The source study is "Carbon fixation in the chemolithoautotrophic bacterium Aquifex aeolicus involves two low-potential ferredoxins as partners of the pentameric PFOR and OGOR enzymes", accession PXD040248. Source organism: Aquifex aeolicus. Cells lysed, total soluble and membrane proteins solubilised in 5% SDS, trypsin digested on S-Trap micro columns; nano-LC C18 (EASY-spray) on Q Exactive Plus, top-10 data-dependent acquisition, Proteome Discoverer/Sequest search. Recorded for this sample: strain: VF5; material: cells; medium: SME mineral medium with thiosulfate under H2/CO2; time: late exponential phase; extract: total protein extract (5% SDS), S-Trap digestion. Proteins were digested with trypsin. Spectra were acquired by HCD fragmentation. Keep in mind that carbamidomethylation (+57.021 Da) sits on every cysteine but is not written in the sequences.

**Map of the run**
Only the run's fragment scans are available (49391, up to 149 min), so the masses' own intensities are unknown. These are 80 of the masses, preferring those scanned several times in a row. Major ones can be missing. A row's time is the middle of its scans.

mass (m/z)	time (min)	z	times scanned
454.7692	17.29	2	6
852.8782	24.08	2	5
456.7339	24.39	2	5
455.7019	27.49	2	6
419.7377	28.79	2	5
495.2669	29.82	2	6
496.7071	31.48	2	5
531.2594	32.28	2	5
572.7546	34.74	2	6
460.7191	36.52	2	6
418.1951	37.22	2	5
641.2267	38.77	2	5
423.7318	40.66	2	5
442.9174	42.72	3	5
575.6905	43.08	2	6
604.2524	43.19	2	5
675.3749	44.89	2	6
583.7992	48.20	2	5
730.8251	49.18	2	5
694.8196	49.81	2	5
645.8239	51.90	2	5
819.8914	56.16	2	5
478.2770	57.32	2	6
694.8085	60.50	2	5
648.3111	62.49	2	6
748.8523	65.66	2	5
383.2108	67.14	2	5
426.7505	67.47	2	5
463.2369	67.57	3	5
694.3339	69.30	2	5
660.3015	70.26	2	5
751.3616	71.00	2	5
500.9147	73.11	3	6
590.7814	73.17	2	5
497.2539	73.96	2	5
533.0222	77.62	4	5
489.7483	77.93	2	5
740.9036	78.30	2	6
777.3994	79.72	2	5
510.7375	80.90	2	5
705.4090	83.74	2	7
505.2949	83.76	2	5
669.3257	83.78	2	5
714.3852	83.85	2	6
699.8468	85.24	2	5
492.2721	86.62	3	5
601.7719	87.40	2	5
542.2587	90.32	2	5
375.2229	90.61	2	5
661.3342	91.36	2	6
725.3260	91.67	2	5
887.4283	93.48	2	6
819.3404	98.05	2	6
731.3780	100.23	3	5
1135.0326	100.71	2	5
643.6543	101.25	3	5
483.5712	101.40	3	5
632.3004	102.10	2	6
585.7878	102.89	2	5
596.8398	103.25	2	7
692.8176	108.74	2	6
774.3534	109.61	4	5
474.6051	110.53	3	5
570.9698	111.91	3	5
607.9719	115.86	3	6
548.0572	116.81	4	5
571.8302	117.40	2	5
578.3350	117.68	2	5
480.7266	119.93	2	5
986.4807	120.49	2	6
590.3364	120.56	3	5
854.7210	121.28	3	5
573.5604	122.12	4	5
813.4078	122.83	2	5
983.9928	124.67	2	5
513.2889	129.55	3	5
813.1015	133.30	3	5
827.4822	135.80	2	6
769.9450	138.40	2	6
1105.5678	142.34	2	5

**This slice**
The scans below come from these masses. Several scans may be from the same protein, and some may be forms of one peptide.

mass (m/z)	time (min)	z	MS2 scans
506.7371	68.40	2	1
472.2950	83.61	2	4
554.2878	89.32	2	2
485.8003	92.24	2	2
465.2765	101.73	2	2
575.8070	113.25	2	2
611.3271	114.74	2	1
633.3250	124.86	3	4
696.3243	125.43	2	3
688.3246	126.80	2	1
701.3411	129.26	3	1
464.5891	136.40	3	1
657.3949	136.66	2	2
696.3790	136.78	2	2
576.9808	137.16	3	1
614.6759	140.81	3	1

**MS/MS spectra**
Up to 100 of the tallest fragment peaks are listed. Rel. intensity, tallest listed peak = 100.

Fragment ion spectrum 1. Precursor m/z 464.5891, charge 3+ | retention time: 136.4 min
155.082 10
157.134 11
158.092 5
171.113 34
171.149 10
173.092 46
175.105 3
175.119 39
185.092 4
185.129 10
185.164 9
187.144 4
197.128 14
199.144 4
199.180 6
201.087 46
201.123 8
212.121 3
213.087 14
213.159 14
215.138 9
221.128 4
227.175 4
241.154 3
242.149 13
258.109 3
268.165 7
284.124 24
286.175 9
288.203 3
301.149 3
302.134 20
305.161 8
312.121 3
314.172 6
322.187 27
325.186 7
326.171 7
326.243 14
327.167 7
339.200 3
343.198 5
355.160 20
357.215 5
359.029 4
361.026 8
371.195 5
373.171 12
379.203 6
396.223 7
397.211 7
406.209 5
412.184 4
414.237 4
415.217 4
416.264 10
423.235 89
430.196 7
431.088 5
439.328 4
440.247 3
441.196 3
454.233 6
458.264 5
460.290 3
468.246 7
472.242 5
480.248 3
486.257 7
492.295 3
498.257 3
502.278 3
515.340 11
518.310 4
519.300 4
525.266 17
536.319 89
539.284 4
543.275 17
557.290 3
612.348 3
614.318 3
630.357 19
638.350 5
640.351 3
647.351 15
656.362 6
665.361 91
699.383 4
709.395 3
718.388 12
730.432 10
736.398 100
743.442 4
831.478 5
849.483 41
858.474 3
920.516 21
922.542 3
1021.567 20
Annotation: int TA-H2O at 155.082, int IA-CO at 157.134, y(1)-NH3 at 158.092, b(2) at 171.113, int TA at 173.092, y(1) at 175.119, int IA at 185.129, int LT-CO at 187.144, int LT-H2O at 197.128, int AE at 201.087, y(3)++ at 212.121, int LT at 215.138, b(3) at 242.149, int TAL-H2O at 268.165, int AET-H2O at 284.124, int TAL at 286.175, int AET at 302.134, y(2)-NH3 at 305.161, int IAE at 314.172, y(2) at 322.187, a(4) at 343.198, int TALA at 357.215, b(4) at 371.195, int AETA at 373.171, y(3)-NH3 at 406.209, int IAET at 415.217, y(3) at 423.235, b(5)-H2O at 454.233, b(5) at 472.242, y(9)-H2O++ at 502.278, y(4)-H2O at 518.310, b(6)-H2O at 525.266, y(4) at 536.319, b(6) at 543.275, b(7)-H2O at 638.350, y(5)-H2O at 647.351, b(7) at 656.362, y(5) at 665.361, y(6)-H2O at 718.388, y(6) at 736.398, y(7)-H2O at 831.478, y(7) at 849.483, y(8) at 920.516, y(9) at 1021.567
Interpretation: GIAETALAELTFR [99%]
Source protein: Lipopolysaccharide assembly protein A domain-containing protein (aq_1558, O67508)

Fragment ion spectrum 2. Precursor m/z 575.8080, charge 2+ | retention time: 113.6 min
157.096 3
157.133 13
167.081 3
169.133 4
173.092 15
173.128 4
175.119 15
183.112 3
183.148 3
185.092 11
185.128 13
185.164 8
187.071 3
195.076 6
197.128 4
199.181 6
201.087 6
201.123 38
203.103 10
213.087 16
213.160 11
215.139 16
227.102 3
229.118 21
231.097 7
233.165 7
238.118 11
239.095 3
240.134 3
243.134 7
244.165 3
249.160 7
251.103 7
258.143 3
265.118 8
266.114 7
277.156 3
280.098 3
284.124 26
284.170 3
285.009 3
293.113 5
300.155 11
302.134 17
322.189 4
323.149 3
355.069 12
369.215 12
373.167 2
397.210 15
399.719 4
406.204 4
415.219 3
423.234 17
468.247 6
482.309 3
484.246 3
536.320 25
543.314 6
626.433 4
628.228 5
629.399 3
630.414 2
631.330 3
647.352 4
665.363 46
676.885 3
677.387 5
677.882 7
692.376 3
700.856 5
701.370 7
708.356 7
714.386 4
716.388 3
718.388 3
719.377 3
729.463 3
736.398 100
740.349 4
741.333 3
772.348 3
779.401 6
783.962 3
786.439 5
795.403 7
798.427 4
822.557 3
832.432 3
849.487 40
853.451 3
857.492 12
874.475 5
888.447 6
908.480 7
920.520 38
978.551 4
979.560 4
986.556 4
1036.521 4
Against scan 1, this peptide measures about 241.14 Da lighter. Recurring here: that scan's y(1), y(2), y(3), y(4), y(5), y(6), y(7) and y(8). Moved by the same mass: that scan's b(5) to 231.097 (b(2) here), b(6) to 302.134 (b(3) here), b(7) to 415.219 (b(4) here).
Annotation: int AL-CO at 157.133, int TA at 173.092, y(1) at 175.119, int AL at 185.128, int LT-H2O at 197.128, int AE at 201.087, a(2) at 203.103, b(2)-H2O at 213.087, int LT at 215.139, b(2) at 231.097, int EL at 243.134, b(3)-H2O at 284.124, b(3) at 302.134, y(2) at 322.189, b(4)-H2O at 397.210, y(3)-NH3 at 406.204, b(4) at 415.219, y(3) at 423.234, b(5)-H2O at 468.247, y(4) at 536.320, y(5)-H2O at 647.352, y(5) at 665.363, y(6)-H2O at 718.388, y(6)-NH3 at 719.377, y(6) at 736.398, y(7) at 849.487, y(8) at 920.520
Interpretation: ETALAELTFR [99%]
Source protein: Lipopolysaccharide assembly protein A domain-containing protein (aq_1558, O67508)

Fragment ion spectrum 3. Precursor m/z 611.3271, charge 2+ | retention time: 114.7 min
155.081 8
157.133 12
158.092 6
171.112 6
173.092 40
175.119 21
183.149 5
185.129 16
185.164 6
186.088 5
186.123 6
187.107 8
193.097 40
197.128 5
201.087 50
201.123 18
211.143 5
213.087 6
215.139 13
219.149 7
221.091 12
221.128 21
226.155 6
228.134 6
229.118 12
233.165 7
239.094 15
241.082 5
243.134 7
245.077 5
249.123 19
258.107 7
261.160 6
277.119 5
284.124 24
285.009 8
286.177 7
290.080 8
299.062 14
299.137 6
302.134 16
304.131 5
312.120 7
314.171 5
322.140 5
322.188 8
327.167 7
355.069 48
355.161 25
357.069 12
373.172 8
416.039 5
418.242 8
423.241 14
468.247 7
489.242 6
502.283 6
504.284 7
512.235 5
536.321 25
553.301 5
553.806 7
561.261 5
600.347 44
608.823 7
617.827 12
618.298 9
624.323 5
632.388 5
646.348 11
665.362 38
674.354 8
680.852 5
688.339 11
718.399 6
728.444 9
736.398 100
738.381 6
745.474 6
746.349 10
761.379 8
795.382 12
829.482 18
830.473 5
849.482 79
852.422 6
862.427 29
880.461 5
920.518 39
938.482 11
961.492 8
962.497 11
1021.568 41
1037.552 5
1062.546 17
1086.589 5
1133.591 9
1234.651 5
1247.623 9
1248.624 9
Compared with scan 2, this peptide measures about 71.04 Da heavier. Recurring here: scan 2's y(1), y(2), y(3), y(4), y(5), y(6), y(7) and y(8). Shifted by that mass: that scan's b(2) to 302.134 (b(3) here), b(3) to 373.172 (b(4) here).
Annotation: int AL-CO at 157.133, y(1)-NH3 at 158.092, a(2) at 173.092, y(1) at 175.119, int AL at 185.129, int LT-H2O at 197.128, b(2) at 201.087, int LT at 215.139, int TF-CO at 221.128, int EL at 243.134, int TF at 249.123, b(3)-H2O at 284.124, int TAL at 286.177, b(3) at 302.134, int LAE at 314.171, y(2) at 322.188, b(4)-H2O at 355.161, b(4) at 373.172, y(3) at 423.241, b(5)-H2O at 468.247, y(9)-H2O++ at 502.283, y(4) at 536.321, y(5) at 665.362, y(6)-H2O at 718.399, y(6) at 736.398, y(7) at 849.482, y(8) at 920.518, y(9) at 1021.568, y(10)-NH3 at 1133.591
Interpretation: AETALAELTFR [99%]
Source protein: Lipopolysaccharide assembly protein A domain-containing protein (aq_1558, O67508)

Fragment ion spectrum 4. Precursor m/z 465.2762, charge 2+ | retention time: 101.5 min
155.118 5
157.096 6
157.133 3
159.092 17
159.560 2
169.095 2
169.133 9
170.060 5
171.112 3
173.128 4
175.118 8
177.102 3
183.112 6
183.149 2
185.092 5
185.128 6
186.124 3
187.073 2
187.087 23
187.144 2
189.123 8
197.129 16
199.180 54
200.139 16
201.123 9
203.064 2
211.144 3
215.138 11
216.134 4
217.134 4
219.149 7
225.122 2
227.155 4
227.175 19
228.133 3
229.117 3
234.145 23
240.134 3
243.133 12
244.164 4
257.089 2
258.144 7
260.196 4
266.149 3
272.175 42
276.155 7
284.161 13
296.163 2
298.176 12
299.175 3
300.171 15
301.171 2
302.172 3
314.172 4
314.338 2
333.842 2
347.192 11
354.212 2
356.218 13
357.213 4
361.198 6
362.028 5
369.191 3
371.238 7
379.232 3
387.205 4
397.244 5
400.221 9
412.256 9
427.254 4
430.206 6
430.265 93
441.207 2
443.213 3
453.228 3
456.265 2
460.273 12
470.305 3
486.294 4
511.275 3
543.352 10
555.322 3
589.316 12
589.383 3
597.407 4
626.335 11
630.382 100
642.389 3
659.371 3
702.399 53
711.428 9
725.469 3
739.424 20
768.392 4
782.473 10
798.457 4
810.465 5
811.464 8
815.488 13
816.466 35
Annotation: immonium W at 159.092, y(2)-H2O at 216.134, y(2) at 234.145, int PVS-H2O at 266.149, y(5)++ at 272.175, int PVS at 284.161, int SLP at 298.176, b(2) at 300.171, b(3)-H2O at 369.191, b(3) at 387.205, int SLPV at 397.244, y(7)-NH3++ at 400.221, y(4)-H2O at 412.256, y(4) at 430.265, parent-H2O++ at 456.265, y(5) at 543.352, y(6) at 630.382, y(7)-H2O at 798.457, y(7) at 816.466
Interpretation: LWSLPVSK [98%]
Source protein: Lipopolysaccharide assembly protein A domain-containing protein (aq_1558, O67508)

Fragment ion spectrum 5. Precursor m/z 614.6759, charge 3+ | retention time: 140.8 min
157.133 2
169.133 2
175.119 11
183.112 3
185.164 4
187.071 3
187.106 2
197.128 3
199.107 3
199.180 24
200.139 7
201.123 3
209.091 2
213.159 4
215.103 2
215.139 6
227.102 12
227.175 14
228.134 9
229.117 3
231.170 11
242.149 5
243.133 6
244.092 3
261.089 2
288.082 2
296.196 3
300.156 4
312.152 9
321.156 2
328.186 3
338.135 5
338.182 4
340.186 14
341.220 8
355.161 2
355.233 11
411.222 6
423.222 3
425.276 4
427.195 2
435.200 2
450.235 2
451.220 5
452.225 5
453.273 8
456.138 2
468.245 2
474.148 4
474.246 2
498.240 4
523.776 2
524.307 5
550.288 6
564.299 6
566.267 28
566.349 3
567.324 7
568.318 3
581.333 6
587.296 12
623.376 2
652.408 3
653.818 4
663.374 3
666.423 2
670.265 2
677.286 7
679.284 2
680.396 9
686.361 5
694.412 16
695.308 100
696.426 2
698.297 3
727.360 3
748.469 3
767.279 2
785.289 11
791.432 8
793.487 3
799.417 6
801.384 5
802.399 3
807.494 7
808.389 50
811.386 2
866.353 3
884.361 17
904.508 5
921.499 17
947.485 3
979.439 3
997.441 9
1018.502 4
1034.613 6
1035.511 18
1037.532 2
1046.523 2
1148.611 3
Annotation: y(1) at 175.119, int PE-CO at 199.107, a(2) at 199.180, int LN-CO at 200.139, int PE-H2O at 209.091, int EL-CO at 215.139, int PE at 227.102, b(2) at 227.175, int LN at 228.134, int LQ at 242.149, int EL at 243.133, int EN at 244.092, y(2)-NH3 at 321.156, y(2) at 338.182, int PEL at 340.186, int LLN at 341.220, int QPE at 355.161, b(3) at 355.233, y(3)-NH3 at 435.200, y(3) at 452.225, int PELL at 453.273, int LQPE at 468.245, b(5)-NH3 at 564.299, y(4) at 566.267, b(5) at 581.333, int PELLNL at 680.396, b(6) at 694.412, y(5) at 695.308, y(13)-H2O++ at 799.417, b(7) at 807.494, y(6) at 808.389, b(8)-NH3 at 904.508, y(8)-NH3 at 1018.502, b(9) at 1034.613, y(8) at 1035.511, y(9) at 1148.611
Interpretation: LLQPELLNLIENNYR [99%]
Source protein: Lipopolysaccharide assembly protein A domain-containing protein (aq_1558, O67508)

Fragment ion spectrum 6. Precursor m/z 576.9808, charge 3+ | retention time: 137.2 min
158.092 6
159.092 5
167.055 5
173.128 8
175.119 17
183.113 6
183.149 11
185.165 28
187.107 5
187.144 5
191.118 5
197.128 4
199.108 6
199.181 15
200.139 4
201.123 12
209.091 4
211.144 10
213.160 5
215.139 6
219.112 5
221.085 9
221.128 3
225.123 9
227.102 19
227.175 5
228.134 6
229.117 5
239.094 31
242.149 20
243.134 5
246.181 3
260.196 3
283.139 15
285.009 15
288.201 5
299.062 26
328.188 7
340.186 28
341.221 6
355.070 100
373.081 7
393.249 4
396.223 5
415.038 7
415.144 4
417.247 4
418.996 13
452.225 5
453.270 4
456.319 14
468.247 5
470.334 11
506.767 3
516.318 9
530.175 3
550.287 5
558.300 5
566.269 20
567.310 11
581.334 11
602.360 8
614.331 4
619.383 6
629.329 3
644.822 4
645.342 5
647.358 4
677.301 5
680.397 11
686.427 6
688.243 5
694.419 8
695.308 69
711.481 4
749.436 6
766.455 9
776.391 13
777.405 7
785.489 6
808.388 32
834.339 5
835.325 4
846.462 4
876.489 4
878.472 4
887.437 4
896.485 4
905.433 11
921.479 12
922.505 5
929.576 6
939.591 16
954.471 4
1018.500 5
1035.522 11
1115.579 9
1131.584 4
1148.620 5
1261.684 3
Relative to scan 5, the neutral mass is about 113.09 Da lighter. Recurring here: that scan's y(1), y(3), y(4), y(5), y(6), y(8) and y(9). Moved by the same mass: that scan's b(3) to 242.149 (b(2) here), b(5) to 468.247 (b(4) here), b(6) to 581.334 (b(5) here), b(7) to 694.419 (b(6) here).
Annotation: y(1)-NH3 at 158.092, y(1) at 175.119, b(2)-NH3 at 225.123, b(2) at 242.149, int PEL at 340.186, int LLN at 341.221, y(3) at 452.225, int PELL at 453.270, b(4) at 468.247, y(4) at 566.269, int PELLN at 567.310, b(5) at 581.334, y(5)-H2O at 677.301, int PELLNL at 680.397, b(6) at 694.419, y(5) at 695.308, y(6) at 808.388, y(7) at 921.479, y(8)-NH3 at 1018.500, y(8) at 1035.522, y(9)-NH3 at 1131.584, y(9) at 1148.620, y(10) at 1261.684
Interpretation: LQPELLNLIENNYR [99%]
Source protein: Lipopolysaccharide assembly protein A domain-containing protein (aq_1558, O67508)

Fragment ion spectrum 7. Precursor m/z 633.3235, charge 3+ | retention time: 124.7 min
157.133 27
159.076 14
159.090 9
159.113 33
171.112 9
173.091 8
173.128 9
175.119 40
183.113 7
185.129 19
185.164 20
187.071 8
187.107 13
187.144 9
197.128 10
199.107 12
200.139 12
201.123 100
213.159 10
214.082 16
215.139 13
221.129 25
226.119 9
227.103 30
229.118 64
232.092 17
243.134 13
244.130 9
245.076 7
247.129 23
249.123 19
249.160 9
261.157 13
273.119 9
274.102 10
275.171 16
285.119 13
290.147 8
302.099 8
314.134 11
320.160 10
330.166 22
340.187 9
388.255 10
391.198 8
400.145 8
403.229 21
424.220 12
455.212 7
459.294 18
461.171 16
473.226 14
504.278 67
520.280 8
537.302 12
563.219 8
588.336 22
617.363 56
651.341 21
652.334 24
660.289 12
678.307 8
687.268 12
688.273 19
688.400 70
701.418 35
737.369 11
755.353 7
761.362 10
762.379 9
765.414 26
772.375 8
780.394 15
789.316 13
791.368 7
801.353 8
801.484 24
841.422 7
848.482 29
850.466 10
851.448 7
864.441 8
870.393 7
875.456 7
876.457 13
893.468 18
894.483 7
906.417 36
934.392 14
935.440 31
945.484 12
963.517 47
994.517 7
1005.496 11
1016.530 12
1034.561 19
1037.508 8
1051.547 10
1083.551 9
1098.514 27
Annotation: y(2)-NH3 at 244.130, y(2) at 261.157, y(3) at 424.220, y(4)-NH3 at 520.280, y(4) at 537.302, y(5) at 652.334, b(6)-H2O at 660.289, b(6) at 678.307, y(6) at 765.414, y(7)-H2O at 875.456, y(7)-NH3 at 876.457, y(7) at 893.468, b(8) at 906.417, b(9) at 1005.496
Interpretation: KEFGESLDVQLDLYNK [90%]
Source protein: Lipopolysaccharide assembly protein A domain-containing protein (aq_1558, O67508)
Likely also present: ATNIDKEYYLAITLDR [z=3] - b(2) at 173.091, y(1) at 175.119, y(2) at 290.147, y(3) at 403.229, y(4) at 504.278, y(5) at 617.363, y(6) at 688.400, y(7) at 801.484, b(8) at 935.440, b(9) at 1098.514

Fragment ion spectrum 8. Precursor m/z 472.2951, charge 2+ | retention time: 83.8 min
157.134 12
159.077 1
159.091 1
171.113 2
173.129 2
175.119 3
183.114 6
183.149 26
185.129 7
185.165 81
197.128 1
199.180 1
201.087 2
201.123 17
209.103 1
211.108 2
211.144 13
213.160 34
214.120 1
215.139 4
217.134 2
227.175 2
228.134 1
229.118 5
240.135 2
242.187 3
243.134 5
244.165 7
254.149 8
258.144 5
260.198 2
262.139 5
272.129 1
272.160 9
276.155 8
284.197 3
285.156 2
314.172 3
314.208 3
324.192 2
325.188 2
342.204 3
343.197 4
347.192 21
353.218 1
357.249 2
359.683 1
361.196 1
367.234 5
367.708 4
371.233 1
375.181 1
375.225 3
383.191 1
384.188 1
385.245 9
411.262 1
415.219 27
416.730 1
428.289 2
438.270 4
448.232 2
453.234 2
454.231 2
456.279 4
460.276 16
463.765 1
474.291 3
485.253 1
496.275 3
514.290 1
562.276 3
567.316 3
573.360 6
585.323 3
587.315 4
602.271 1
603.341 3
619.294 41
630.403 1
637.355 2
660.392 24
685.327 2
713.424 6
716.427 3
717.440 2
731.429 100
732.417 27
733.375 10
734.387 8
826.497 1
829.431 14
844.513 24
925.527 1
Annotation: int LA-CO at 157.134, int AS at 159.077, int SI-CO at 173.129, int SI-H2O at 183.114, int LA at 185.129, a(2) at 185.165, int IL-CO at 199.180, int AE at 201.087, int SI at 201.123, b(2) at 213.160, int IL at 227.175, int LAS-H2O at 254.149, y(2)-H2O at 258.144, int LAS at 272.160, y(2) at 276.155, b(3) at 284.197, int LAE at 314.172, int SIL at 314.208, y(3) at 347.192, b(4)-H2O at 353.218, int LASI at 385.245, y(4) at 460.276, y(5) at 573.360, y(6) at 660.392, y(7)-H2O at 713.424, y(7) at 731.429, y(8)-H2O at 826.497, y(8) at 844.513
Interpretation: VLASILAEK [99%]
Source protein: Lipopolysaccharide assembly protein A domain-containing protein (aq_1558, O67508)

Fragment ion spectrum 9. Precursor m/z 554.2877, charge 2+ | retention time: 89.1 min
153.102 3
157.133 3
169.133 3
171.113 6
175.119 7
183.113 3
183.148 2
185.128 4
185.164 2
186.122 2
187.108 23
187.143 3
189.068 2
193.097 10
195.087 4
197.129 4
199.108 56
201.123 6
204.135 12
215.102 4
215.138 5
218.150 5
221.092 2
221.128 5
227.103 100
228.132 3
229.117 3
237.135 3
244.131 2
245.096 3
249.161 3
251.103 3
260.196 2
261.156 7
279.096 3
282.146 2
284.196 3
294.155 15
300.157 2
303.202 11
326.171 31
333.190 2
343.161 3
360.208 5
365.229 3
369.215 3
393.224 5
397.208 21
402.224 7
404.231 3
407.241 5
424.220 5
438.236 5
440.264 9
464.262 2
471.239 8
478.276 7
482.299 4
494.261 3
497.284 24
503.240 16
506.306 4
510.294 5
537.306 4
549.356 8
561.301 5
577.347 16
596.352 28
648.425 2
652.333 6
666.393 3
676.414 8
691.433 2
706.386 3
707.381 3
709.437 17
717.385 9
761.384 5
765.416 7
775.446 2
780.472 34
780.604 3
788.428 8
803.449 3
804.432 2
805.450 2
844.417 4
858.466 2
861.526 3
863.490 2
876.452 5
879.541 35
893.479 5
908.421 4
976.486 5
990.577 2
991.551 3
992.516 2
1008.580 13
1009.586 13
Relative to scan 7, this peptide measures about 790.39 Da lighter. Shared peaks include that scan's y(2), y(3), y(4), y(5), y(6) and y(7). Shifted by that mass: scan 7's b(9) to 215.102 (b(2) here).
Annotation: a(2) at 187.108, b(2) at 215.102, y(2)-NH3 at 244.131, y(2) at 261.156, b(3) at 343.161, y(3) at 424.220, b(4)-H2O at 438.236, y(4) at 537.306, y(5) at 652.333, y(6) at 765.416, y(7)-NH3 at 876.452, y(7) at 893.479
Interpretation: DVQLDLYNK [90%]
Source protein: Lipopolysaccharide assembly protein A domain-containing protein (aq_1558, O67508)

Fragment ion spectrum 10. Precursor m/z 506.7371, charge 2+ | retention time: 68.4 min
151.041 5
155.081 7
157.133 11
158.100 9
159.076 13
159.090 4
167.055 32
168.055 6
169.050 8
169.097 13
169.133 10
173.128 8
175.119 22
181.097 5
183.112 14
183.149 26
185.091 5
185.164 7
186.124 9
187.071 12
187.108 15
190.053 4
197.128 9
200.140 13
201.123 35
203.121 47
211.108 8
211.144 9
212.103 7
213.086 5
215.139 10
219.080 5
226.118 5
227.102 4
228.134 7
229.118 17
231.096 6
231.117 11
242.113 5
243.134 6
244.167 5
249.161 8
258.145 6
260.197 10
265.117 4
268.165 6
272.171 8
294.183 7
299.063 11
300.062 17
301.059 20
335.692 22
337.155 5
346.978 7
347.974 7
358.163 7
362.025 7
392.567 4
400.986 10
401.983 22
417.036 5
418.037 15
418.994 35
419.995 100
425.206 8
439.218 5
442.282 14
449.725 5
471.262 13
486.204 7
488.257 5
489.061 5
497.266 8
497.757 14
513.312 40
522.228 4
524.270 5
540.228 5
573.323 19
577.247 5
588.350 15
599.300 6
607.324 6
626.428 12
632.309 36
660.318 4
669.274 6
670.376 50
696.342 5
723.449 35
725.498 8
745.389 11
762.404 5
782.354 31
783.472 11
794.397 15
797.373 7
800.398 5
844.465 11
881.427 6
Annotation: a(2) at 203.121, b(2) at 231.117, y(3) at 425.206, y(4)-H2O at 522.228, y(4) at 540.228, y(5) at 669.274, y(6) at 782.354, y(7) at 881.427
Interpretation: MVLEDYDK [80%]
Source protein: Lipopolysaccharide assembly protein A domain-containing protein (aq_1558, O67508), if the peptide is right

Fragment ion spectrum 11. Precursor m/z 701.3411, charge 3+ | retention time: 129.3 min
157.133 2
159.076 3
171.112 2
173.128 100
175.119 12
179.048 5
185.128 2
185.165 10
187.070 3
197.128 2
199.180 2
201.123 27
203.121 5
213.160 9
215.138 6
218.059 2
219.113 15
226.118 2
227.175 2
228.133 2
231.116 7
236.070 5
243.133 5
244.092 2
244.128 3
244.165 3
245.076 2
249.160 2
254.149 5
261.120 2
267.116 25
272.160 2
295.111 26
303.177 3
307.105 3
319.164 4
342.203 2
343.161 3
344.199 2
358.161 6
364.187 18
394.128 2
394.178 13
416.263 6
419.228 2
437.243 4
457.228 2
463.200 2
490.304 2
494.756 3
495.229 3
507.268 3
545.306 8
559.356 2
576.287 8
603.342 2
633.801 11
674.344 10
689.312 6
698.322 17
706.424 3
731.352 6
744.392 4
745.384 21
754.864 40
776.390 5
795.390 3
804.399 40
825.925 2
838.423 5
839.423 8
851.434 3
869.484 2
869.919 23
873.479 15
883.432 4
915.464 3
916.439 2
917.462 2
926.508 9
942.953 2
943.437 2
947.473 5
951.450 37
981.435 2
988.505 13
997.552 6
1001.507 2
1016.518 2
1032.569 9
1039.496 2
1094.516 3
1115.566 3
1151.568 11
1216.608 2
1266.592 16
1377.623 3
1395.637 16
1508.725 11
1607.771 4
Annotation: a(2) at 173.128, y(1) at 175.119, int VL-CO at 185.165, b(2) at 201.123, int MV-CO at 203.121, int VL at 213.160, int LE-CO at 215.138, int MV at 231.116, int LE at 243.133, int DK at 244.128, int ED at 245.076, int YM-CO at 267.116, int YM at 295.111, y(2) at 303.177, int VLE at 342.203, int MVL at 344.199, int LED at 358.161, b(3) at 364.187, int YMV at 394.178, y(3) at 416.263, y(7)++ at 437.243, int VLED at 457.228, y(8)++ at 494.756, b(4) at 495.229, y(4) at 545.306, y(9)++ at 576.287, y(10)++ at 633.801, y(5) at 674.344, y(11)-H2O++ at 689.312, y(11)++ at 698.322, y(6) at 745.384, y(12)++ at 754.864, y(13)-H2O++ at 795.390, y(13)++ at 804.399, y(14)++ at 869.919, y(7) at 873.479, b(8) at 951.450, y(8) at 988.505, y(9) at 1151.568, y(10) at 1266.592, y(11)-H2O at 1377.623, y(11) at 1395.637, y(12) at 1508.725
Interpretation: SIYMVLEDYDKAEELQR [99%]
Source protein: Lipopolysaccharide assembly protein A domain-containing protein (aq_1558, O67508)

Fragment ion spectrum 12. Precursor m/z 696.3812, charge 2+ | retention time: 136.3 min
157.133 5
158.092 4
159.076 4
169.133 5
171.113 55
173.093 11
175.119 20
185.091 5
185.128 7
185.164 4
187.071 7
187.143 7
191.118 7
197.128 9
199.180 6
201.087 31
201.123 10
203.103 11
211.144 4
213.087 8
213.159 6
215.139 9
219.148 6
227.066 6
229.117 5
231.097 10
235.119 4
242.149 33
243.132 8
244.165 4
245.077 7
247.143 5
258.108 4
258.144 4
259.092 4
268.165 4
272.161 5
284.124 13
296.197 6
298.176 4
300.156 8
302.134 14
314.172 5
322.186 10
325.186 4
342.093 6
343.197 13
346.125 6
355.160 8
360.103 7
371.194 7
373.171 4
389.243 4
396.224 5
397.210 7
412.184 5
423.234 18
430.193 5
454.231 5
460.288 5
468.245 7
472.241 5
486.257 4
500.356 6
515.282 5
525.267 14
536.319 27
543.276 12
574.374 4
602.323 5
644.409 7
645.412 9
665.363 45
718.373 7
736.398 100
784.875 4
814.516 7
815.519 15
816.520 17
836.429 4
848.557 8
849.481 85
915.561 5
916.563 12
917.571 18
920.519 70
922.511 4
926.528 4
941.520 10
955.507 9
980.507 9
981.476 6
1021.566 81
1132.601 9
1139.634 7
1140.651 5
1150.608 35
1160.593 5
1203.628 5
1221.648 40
Same neutral mass as scan 1, in a different charge state and at about the same time. Recurring here: scan 1's y(2), y(3), y(4), y(5), y(6), y(7), y(8) and y(9).
Annotation: int IA-CO at 157.133, y(1)-NH3 at 158.092, b(2) at 171.113, int TA at 173.093, y(1) at 175.119, int IA at 185.128, int LT-CO at 187.143, int LT-H2O at 197.128, int AE at 201.087, int ET-CO at 203.103, int ET-H2O at 213.087, int LT at 215.139, int ET at 231.097, b(3) at 242.149, int EL at 243.132, int AET-H2O at 284.124, int AET at 302.134, int IAE at 314.172, y(2) at 322.186, a(4) at 343.197, b(4) at 371.194, int AETA at 373.171, y(3) at 423.234, b(5)-H2O at 454.231, b(5) at 472.241, a(6) at 515.282, b(6)-H2O at 525.267, y(4) at 536.319, b(6) at 543.276, y(11)-H2O++ at 602.323, y(5) at 665.363, y(6) at 736.398, y(7) at 849.481, y(8) at 920.519, y(9) at 1021.566, y(10)-H2O at 1132.601, y(10) at 1150.608, y(11)-H2O at 1203.628, y(11) at 1221.648
Interpretation: GIAETALAELTFR [99%]
Source protein: Lipopolysaccharide assembly protein A domain-containing protein (aq_1558, O67508)

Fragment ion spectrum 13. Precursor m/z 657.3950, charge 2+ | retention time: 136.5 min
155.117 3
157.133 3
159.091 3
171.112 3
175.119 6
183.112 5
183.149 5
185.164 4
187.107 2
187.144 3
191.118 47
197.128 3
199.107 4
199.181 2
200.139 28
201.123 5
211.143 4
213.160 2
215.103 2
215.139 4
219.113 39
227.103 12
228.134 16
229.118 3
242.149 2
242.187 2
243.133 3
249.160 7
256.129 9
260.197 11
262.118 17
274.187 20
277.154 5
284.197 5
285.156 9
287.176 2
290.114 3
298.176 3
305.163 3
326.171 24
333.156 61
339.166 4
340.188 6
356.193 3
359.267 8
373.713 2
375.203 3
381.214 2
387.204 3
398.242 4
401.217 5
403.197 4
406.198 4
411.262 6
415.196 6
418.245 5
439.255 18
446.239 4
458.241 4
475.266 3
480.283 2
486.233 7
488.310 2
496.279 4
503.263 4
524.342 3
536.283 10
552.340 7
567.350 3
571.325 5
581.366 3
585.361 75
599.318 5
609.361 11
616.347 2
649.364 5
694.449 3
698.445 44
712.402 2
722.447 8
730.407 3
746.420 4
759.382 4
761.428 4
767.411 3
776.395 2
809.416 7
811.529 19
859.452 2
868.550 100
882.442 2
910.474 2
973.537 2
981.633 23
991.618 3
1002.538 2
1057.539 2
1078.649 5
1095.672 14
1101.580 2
Annotation: int LG at 171.112, int LP-CO at 183.149, int VI-CO at 185.164, a(2) at 191.118, int PE-CO at 199.107, int NL-CO at 200.139, int EV-CO at 201.123, int LP at 211.143, int VI at 213.160, b(2) at 219.113, int PE at 227.103, int NL at 228.134, int EV at 229.118, y(2)-H2O at 242.187, y(2) at 260.197, int FN at 262.118, int LGI at 284.197, int NLG at 285.156, a(3) at 305.163, int PEV at 326.171, b(3) at 333.156, int LPE at 340.188, y(3) at 359.267, int FNL at 375.203, int NLGI at 398.242, a(4) at 418.245, int LPEV at 439.255, b(4) at 446.239, a(5) at 475.266, b(5)-NH3 at 486.233, y(4) at 488.310, b(5) at 503.263, y(5)-H2O at 567.350, y(5) at 585.361, b(6)-NH3 at 599.318, b(6) at 616.347, y(6) at 698.445, b(7)-NH3 at 712.402, y(7) at 811.529, y(8) at 868.550, y(9) at 981.633, y(10)-NH3 at 1078.649, y(10) at 1095.672
Interpretation: AFNLGILPEVIK [99%]
Source protein: Lipopolysaccharide assembly protein A domain-containing protein (aq_1558, O67508)

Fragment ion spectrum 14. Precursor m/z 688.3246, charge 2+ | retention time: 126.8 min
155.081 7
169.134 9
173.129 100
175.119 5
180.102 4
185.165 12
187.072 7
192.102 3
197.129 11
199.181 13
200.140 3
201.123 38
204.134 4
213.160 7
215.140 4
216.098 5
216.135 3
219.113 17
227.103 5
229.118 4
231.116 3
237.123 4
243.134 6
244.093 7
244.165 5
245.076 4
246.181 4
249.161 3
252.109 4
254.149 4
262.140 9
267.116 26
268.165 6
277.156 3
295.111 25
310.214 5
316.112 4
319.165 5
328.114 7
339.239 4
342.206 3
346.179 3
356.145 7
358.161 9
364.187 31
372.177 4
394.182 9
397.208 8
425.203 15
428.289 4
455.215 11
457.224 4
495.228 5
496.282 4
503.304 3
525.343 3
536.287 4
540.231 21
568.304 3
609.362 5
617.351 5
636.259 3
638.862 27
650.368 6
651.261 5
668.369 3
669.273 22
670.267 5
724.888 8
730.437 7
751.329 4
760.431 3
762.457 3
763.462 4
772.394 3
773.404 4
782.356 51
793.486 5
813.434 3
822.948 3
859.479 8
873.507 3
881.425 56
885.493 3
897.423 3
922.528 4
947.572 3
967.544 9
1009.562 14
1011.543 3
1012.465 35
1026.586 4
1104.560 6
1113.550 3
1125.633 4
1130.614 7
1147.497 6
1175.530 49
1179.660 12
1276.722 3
Relative to scan 11, the neutral mass is about 726.37 Da lighter. Recurring here: that scan's b(2), b(3) and b(4). Moved by the same mass: that scan's y(8) to 262.140 (y(2) here), y(9) to 425.203 (y(3) here), y(10) to 540.231 (y(4) here), y(11) to 669.273 (y(5) here), y(12) to 782.356 (y(6) here).
Annotation: a(2) at 173.129, int VL-CO at 185.165, b(2) at 201.123, int VL at 213.160, int LE-CO at 215.140, int MV at 231.116, int LE at 243.134, int ED at 245.076, int IY-CO at 249.161, y(2) at 262.140, int YM-CO at 267.116, int IY at 277.156, int YM at 295.111, b(3)-H2O at 346.179, int LED at 358.161, b(3) at 364.187, int YMV at 394.182, y(3) at 425.203, b(4) at 495.228, y(4) at 540.231, y(5)-H2O at 651.261, y(5) at 669.273, y(6) at 782.356, y(7) at 881.425, y(8) at 1012.465, y(9) at 1175.530
Interpretation: SIYMVLEDYDK [99%]
Source protein: Lipopolysaccharide assembly protein A domain-containing protein (aq_1558, O67508)

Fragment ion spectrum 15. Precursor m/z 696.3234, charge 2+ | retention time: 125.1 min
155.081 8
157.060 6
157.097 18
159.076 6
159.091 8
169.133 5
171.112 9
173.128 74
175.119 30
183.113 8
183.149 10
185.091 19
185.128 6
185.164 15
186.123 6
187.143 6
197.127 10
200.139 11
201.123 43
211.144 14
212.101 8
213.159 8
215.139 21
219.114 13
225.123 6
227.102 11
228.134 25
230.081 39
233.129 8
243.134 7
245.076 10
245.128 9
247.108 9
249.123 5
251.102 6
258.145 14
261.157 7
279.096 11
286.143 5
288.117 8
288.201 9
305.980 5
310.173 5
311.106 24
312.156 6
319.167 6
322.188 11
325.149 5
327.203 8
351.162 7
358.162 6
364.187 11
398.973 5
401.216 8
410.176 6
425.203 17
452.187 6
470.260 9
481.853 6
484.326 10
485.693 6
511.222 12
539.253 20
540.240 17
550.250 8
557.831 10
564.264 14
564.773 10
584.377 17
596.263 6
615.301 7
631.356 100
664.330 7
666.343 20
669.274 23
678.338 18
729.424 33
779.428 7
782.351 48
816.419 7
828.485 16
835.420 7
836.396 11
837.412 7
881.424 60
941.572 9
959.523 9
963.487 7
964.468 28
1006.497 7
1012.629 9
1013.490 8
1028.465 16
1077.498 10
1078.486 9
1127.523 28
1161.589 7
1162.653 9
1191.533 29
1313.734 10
Compared with scan 14, the neutral mass is about 16.00 Da heavier. The peaks in common include scan 14's b(2), b(3), y(3), y(5), y(6) and y(7). Moved by the same mass: scan 14's b(4) to 511.222, y(8) to 1028.465, y(9) to 1191.533.
Annotation: a(2) at 173.128, b(2)-H2O at 183.113, b(2) at 201.123, int LED at 358.162, b(3) at 364.187, int YM(+15.99)V at 410.176, y(3) at 425.203, b(4) at 511.222, y(9)-CH4SO++ at 564.264, y(9)++ at 596.263, y(5) at 669.274, y(6) at 782.351, y(7) at 881.424, y(8)-CH4SO at 964.468, y(8) at 1028.465, y(9)-CH4SO at 1127.523, y(9) at 1191.533
Interpretation: SIYM(+15.99)VLEDYDK [99%]
Source protein: Lipopolysaccharide assembly protein A domain-containing protein (aq_1558, O67508)

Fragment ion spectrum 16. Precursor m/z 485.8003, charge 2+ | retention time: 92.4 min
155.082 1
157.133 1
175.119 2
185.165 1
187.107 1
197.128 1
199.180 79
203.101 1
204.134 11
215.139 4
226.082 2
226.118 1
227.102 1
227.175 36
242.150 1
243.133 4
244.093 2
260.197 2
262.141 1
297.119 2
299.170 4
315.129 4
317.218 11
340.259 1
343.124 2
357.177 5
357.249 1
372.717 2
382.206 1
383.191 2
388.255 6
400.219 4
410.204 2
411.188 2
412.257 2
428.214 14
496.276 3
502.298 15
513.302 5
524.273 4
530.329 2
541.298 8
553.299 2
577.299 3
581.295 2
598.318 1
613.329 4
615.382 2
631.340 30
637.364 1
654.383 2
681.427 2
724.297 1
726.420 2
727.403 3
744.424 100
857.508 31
Annotation: y(2)-NH3 at 187.107, a(2) at 199.180, y(2) at 204.134, int LE-CO at 215.139, int EN-H2O at 226.082, b(2) at 227.175, int ALG at 242.150, int LE at 243.133, int EN at 244.093, int ENA-H2O at 297.119, int NAL at 299.170, int ENA at 315.129, y(3) at 317.218, b(3) at 340.259, int LEN at 357.177, y(7)++ at 372.717, y(4) at 388.255, int LENA at 428.214, y(5) at 502.298, y(6)-H2O at 613.329, y(6) at 631.340, b(6) at 654.383, y(7)-H2O at 726.420, y(7)-NH3 at 727.403, y(7) at 744.424, y(8) at 857.508
Interpretation: ILLENALGK [99%]
Source protein: Lipopolysaccharide assembly protein A domain-containing protein (aq_1558, O67508)

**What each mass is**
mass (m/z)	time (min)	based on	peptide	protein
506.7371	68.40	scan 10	MVLEDYDK (uncertain)	Lipopolysaccharide assembly protein A domain-containing protein (O67508), if the peptide is right
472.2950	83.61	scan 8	VLASILAEK	Lipopolysaccharide assembly protein A domain-containing protein (O67508)
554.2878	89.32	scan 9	DVQLDLYNK	Lipopolysaccharide assembly protein A domain-containing protein (O67508)
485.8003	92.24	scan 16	ILLENALGK	Lipopolysaccharide assembly protein A domain-containing protein (O67508)
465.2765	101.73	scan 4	LWSLPVSK	Lipopolysaccharide assembly protein A domain-containing protein (O67508)
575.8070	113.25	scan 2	ETALAELTFR	Lipopolysaccharide assembly protein A domain-containing protein (O67508)
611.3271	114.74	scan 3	AETALAELTFR	Lipopolysaccharide assembly protein A domain-containing protein (O67508)
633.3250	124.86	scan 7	KEFGESLDVQLDLYNK	Lipopolysaccharide assembly protein A domain-containing protein (O67508)
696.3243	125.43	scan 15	SIYM(+15.99)VLEDYDK	Lipopolysaccharide assembly protein A domain-containing protein (O67508)
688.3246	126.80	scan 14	SIYMVLEDYDK	Lipopolysaccharide assembly protein A domain-containing protein (O67508)
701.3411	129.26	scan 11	SIYMVLEDYDKAEELQR	Lipopolysaccharide assembly protein A domain-containing protein (O67508)
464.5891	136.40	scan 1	GIAETALAELTFR	Lipopolysaccharide assembly protein A domain-containing protein (O67508)
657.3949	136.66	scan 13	AFNLGILPEVIK	Lipopolysaccharide assembly protein A domain-containing protein (O67508)
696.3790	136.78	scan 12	GIAETALAELTFR	Lipopolysaccharide assembly protein A domain-containing protein (O67508)
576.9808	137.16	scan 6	LQPELLNLIENNYR	Lipopolysaccharide assembly protein A domain-containing protein (O67508)
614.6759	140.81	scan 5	LLQPELLNLIENNYR	Lipopolysaccharide assembly protein A domain-containing protein (O67508)

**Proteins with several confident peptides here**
- Scans 1, 2, 3, 4, 5, 6, 7, 8, 9, 11, 12, 13, 14, 15 and 16: 13 peptides of Lipopolysaccharide assembly protein A domain-containing protein (aq_1558, O67508). These scans cover residues 110-138, 146-154, 167-183, 200-208, 221-228, 247-258 and 265-279 of its 365 residues. Scan 10 may belong here too.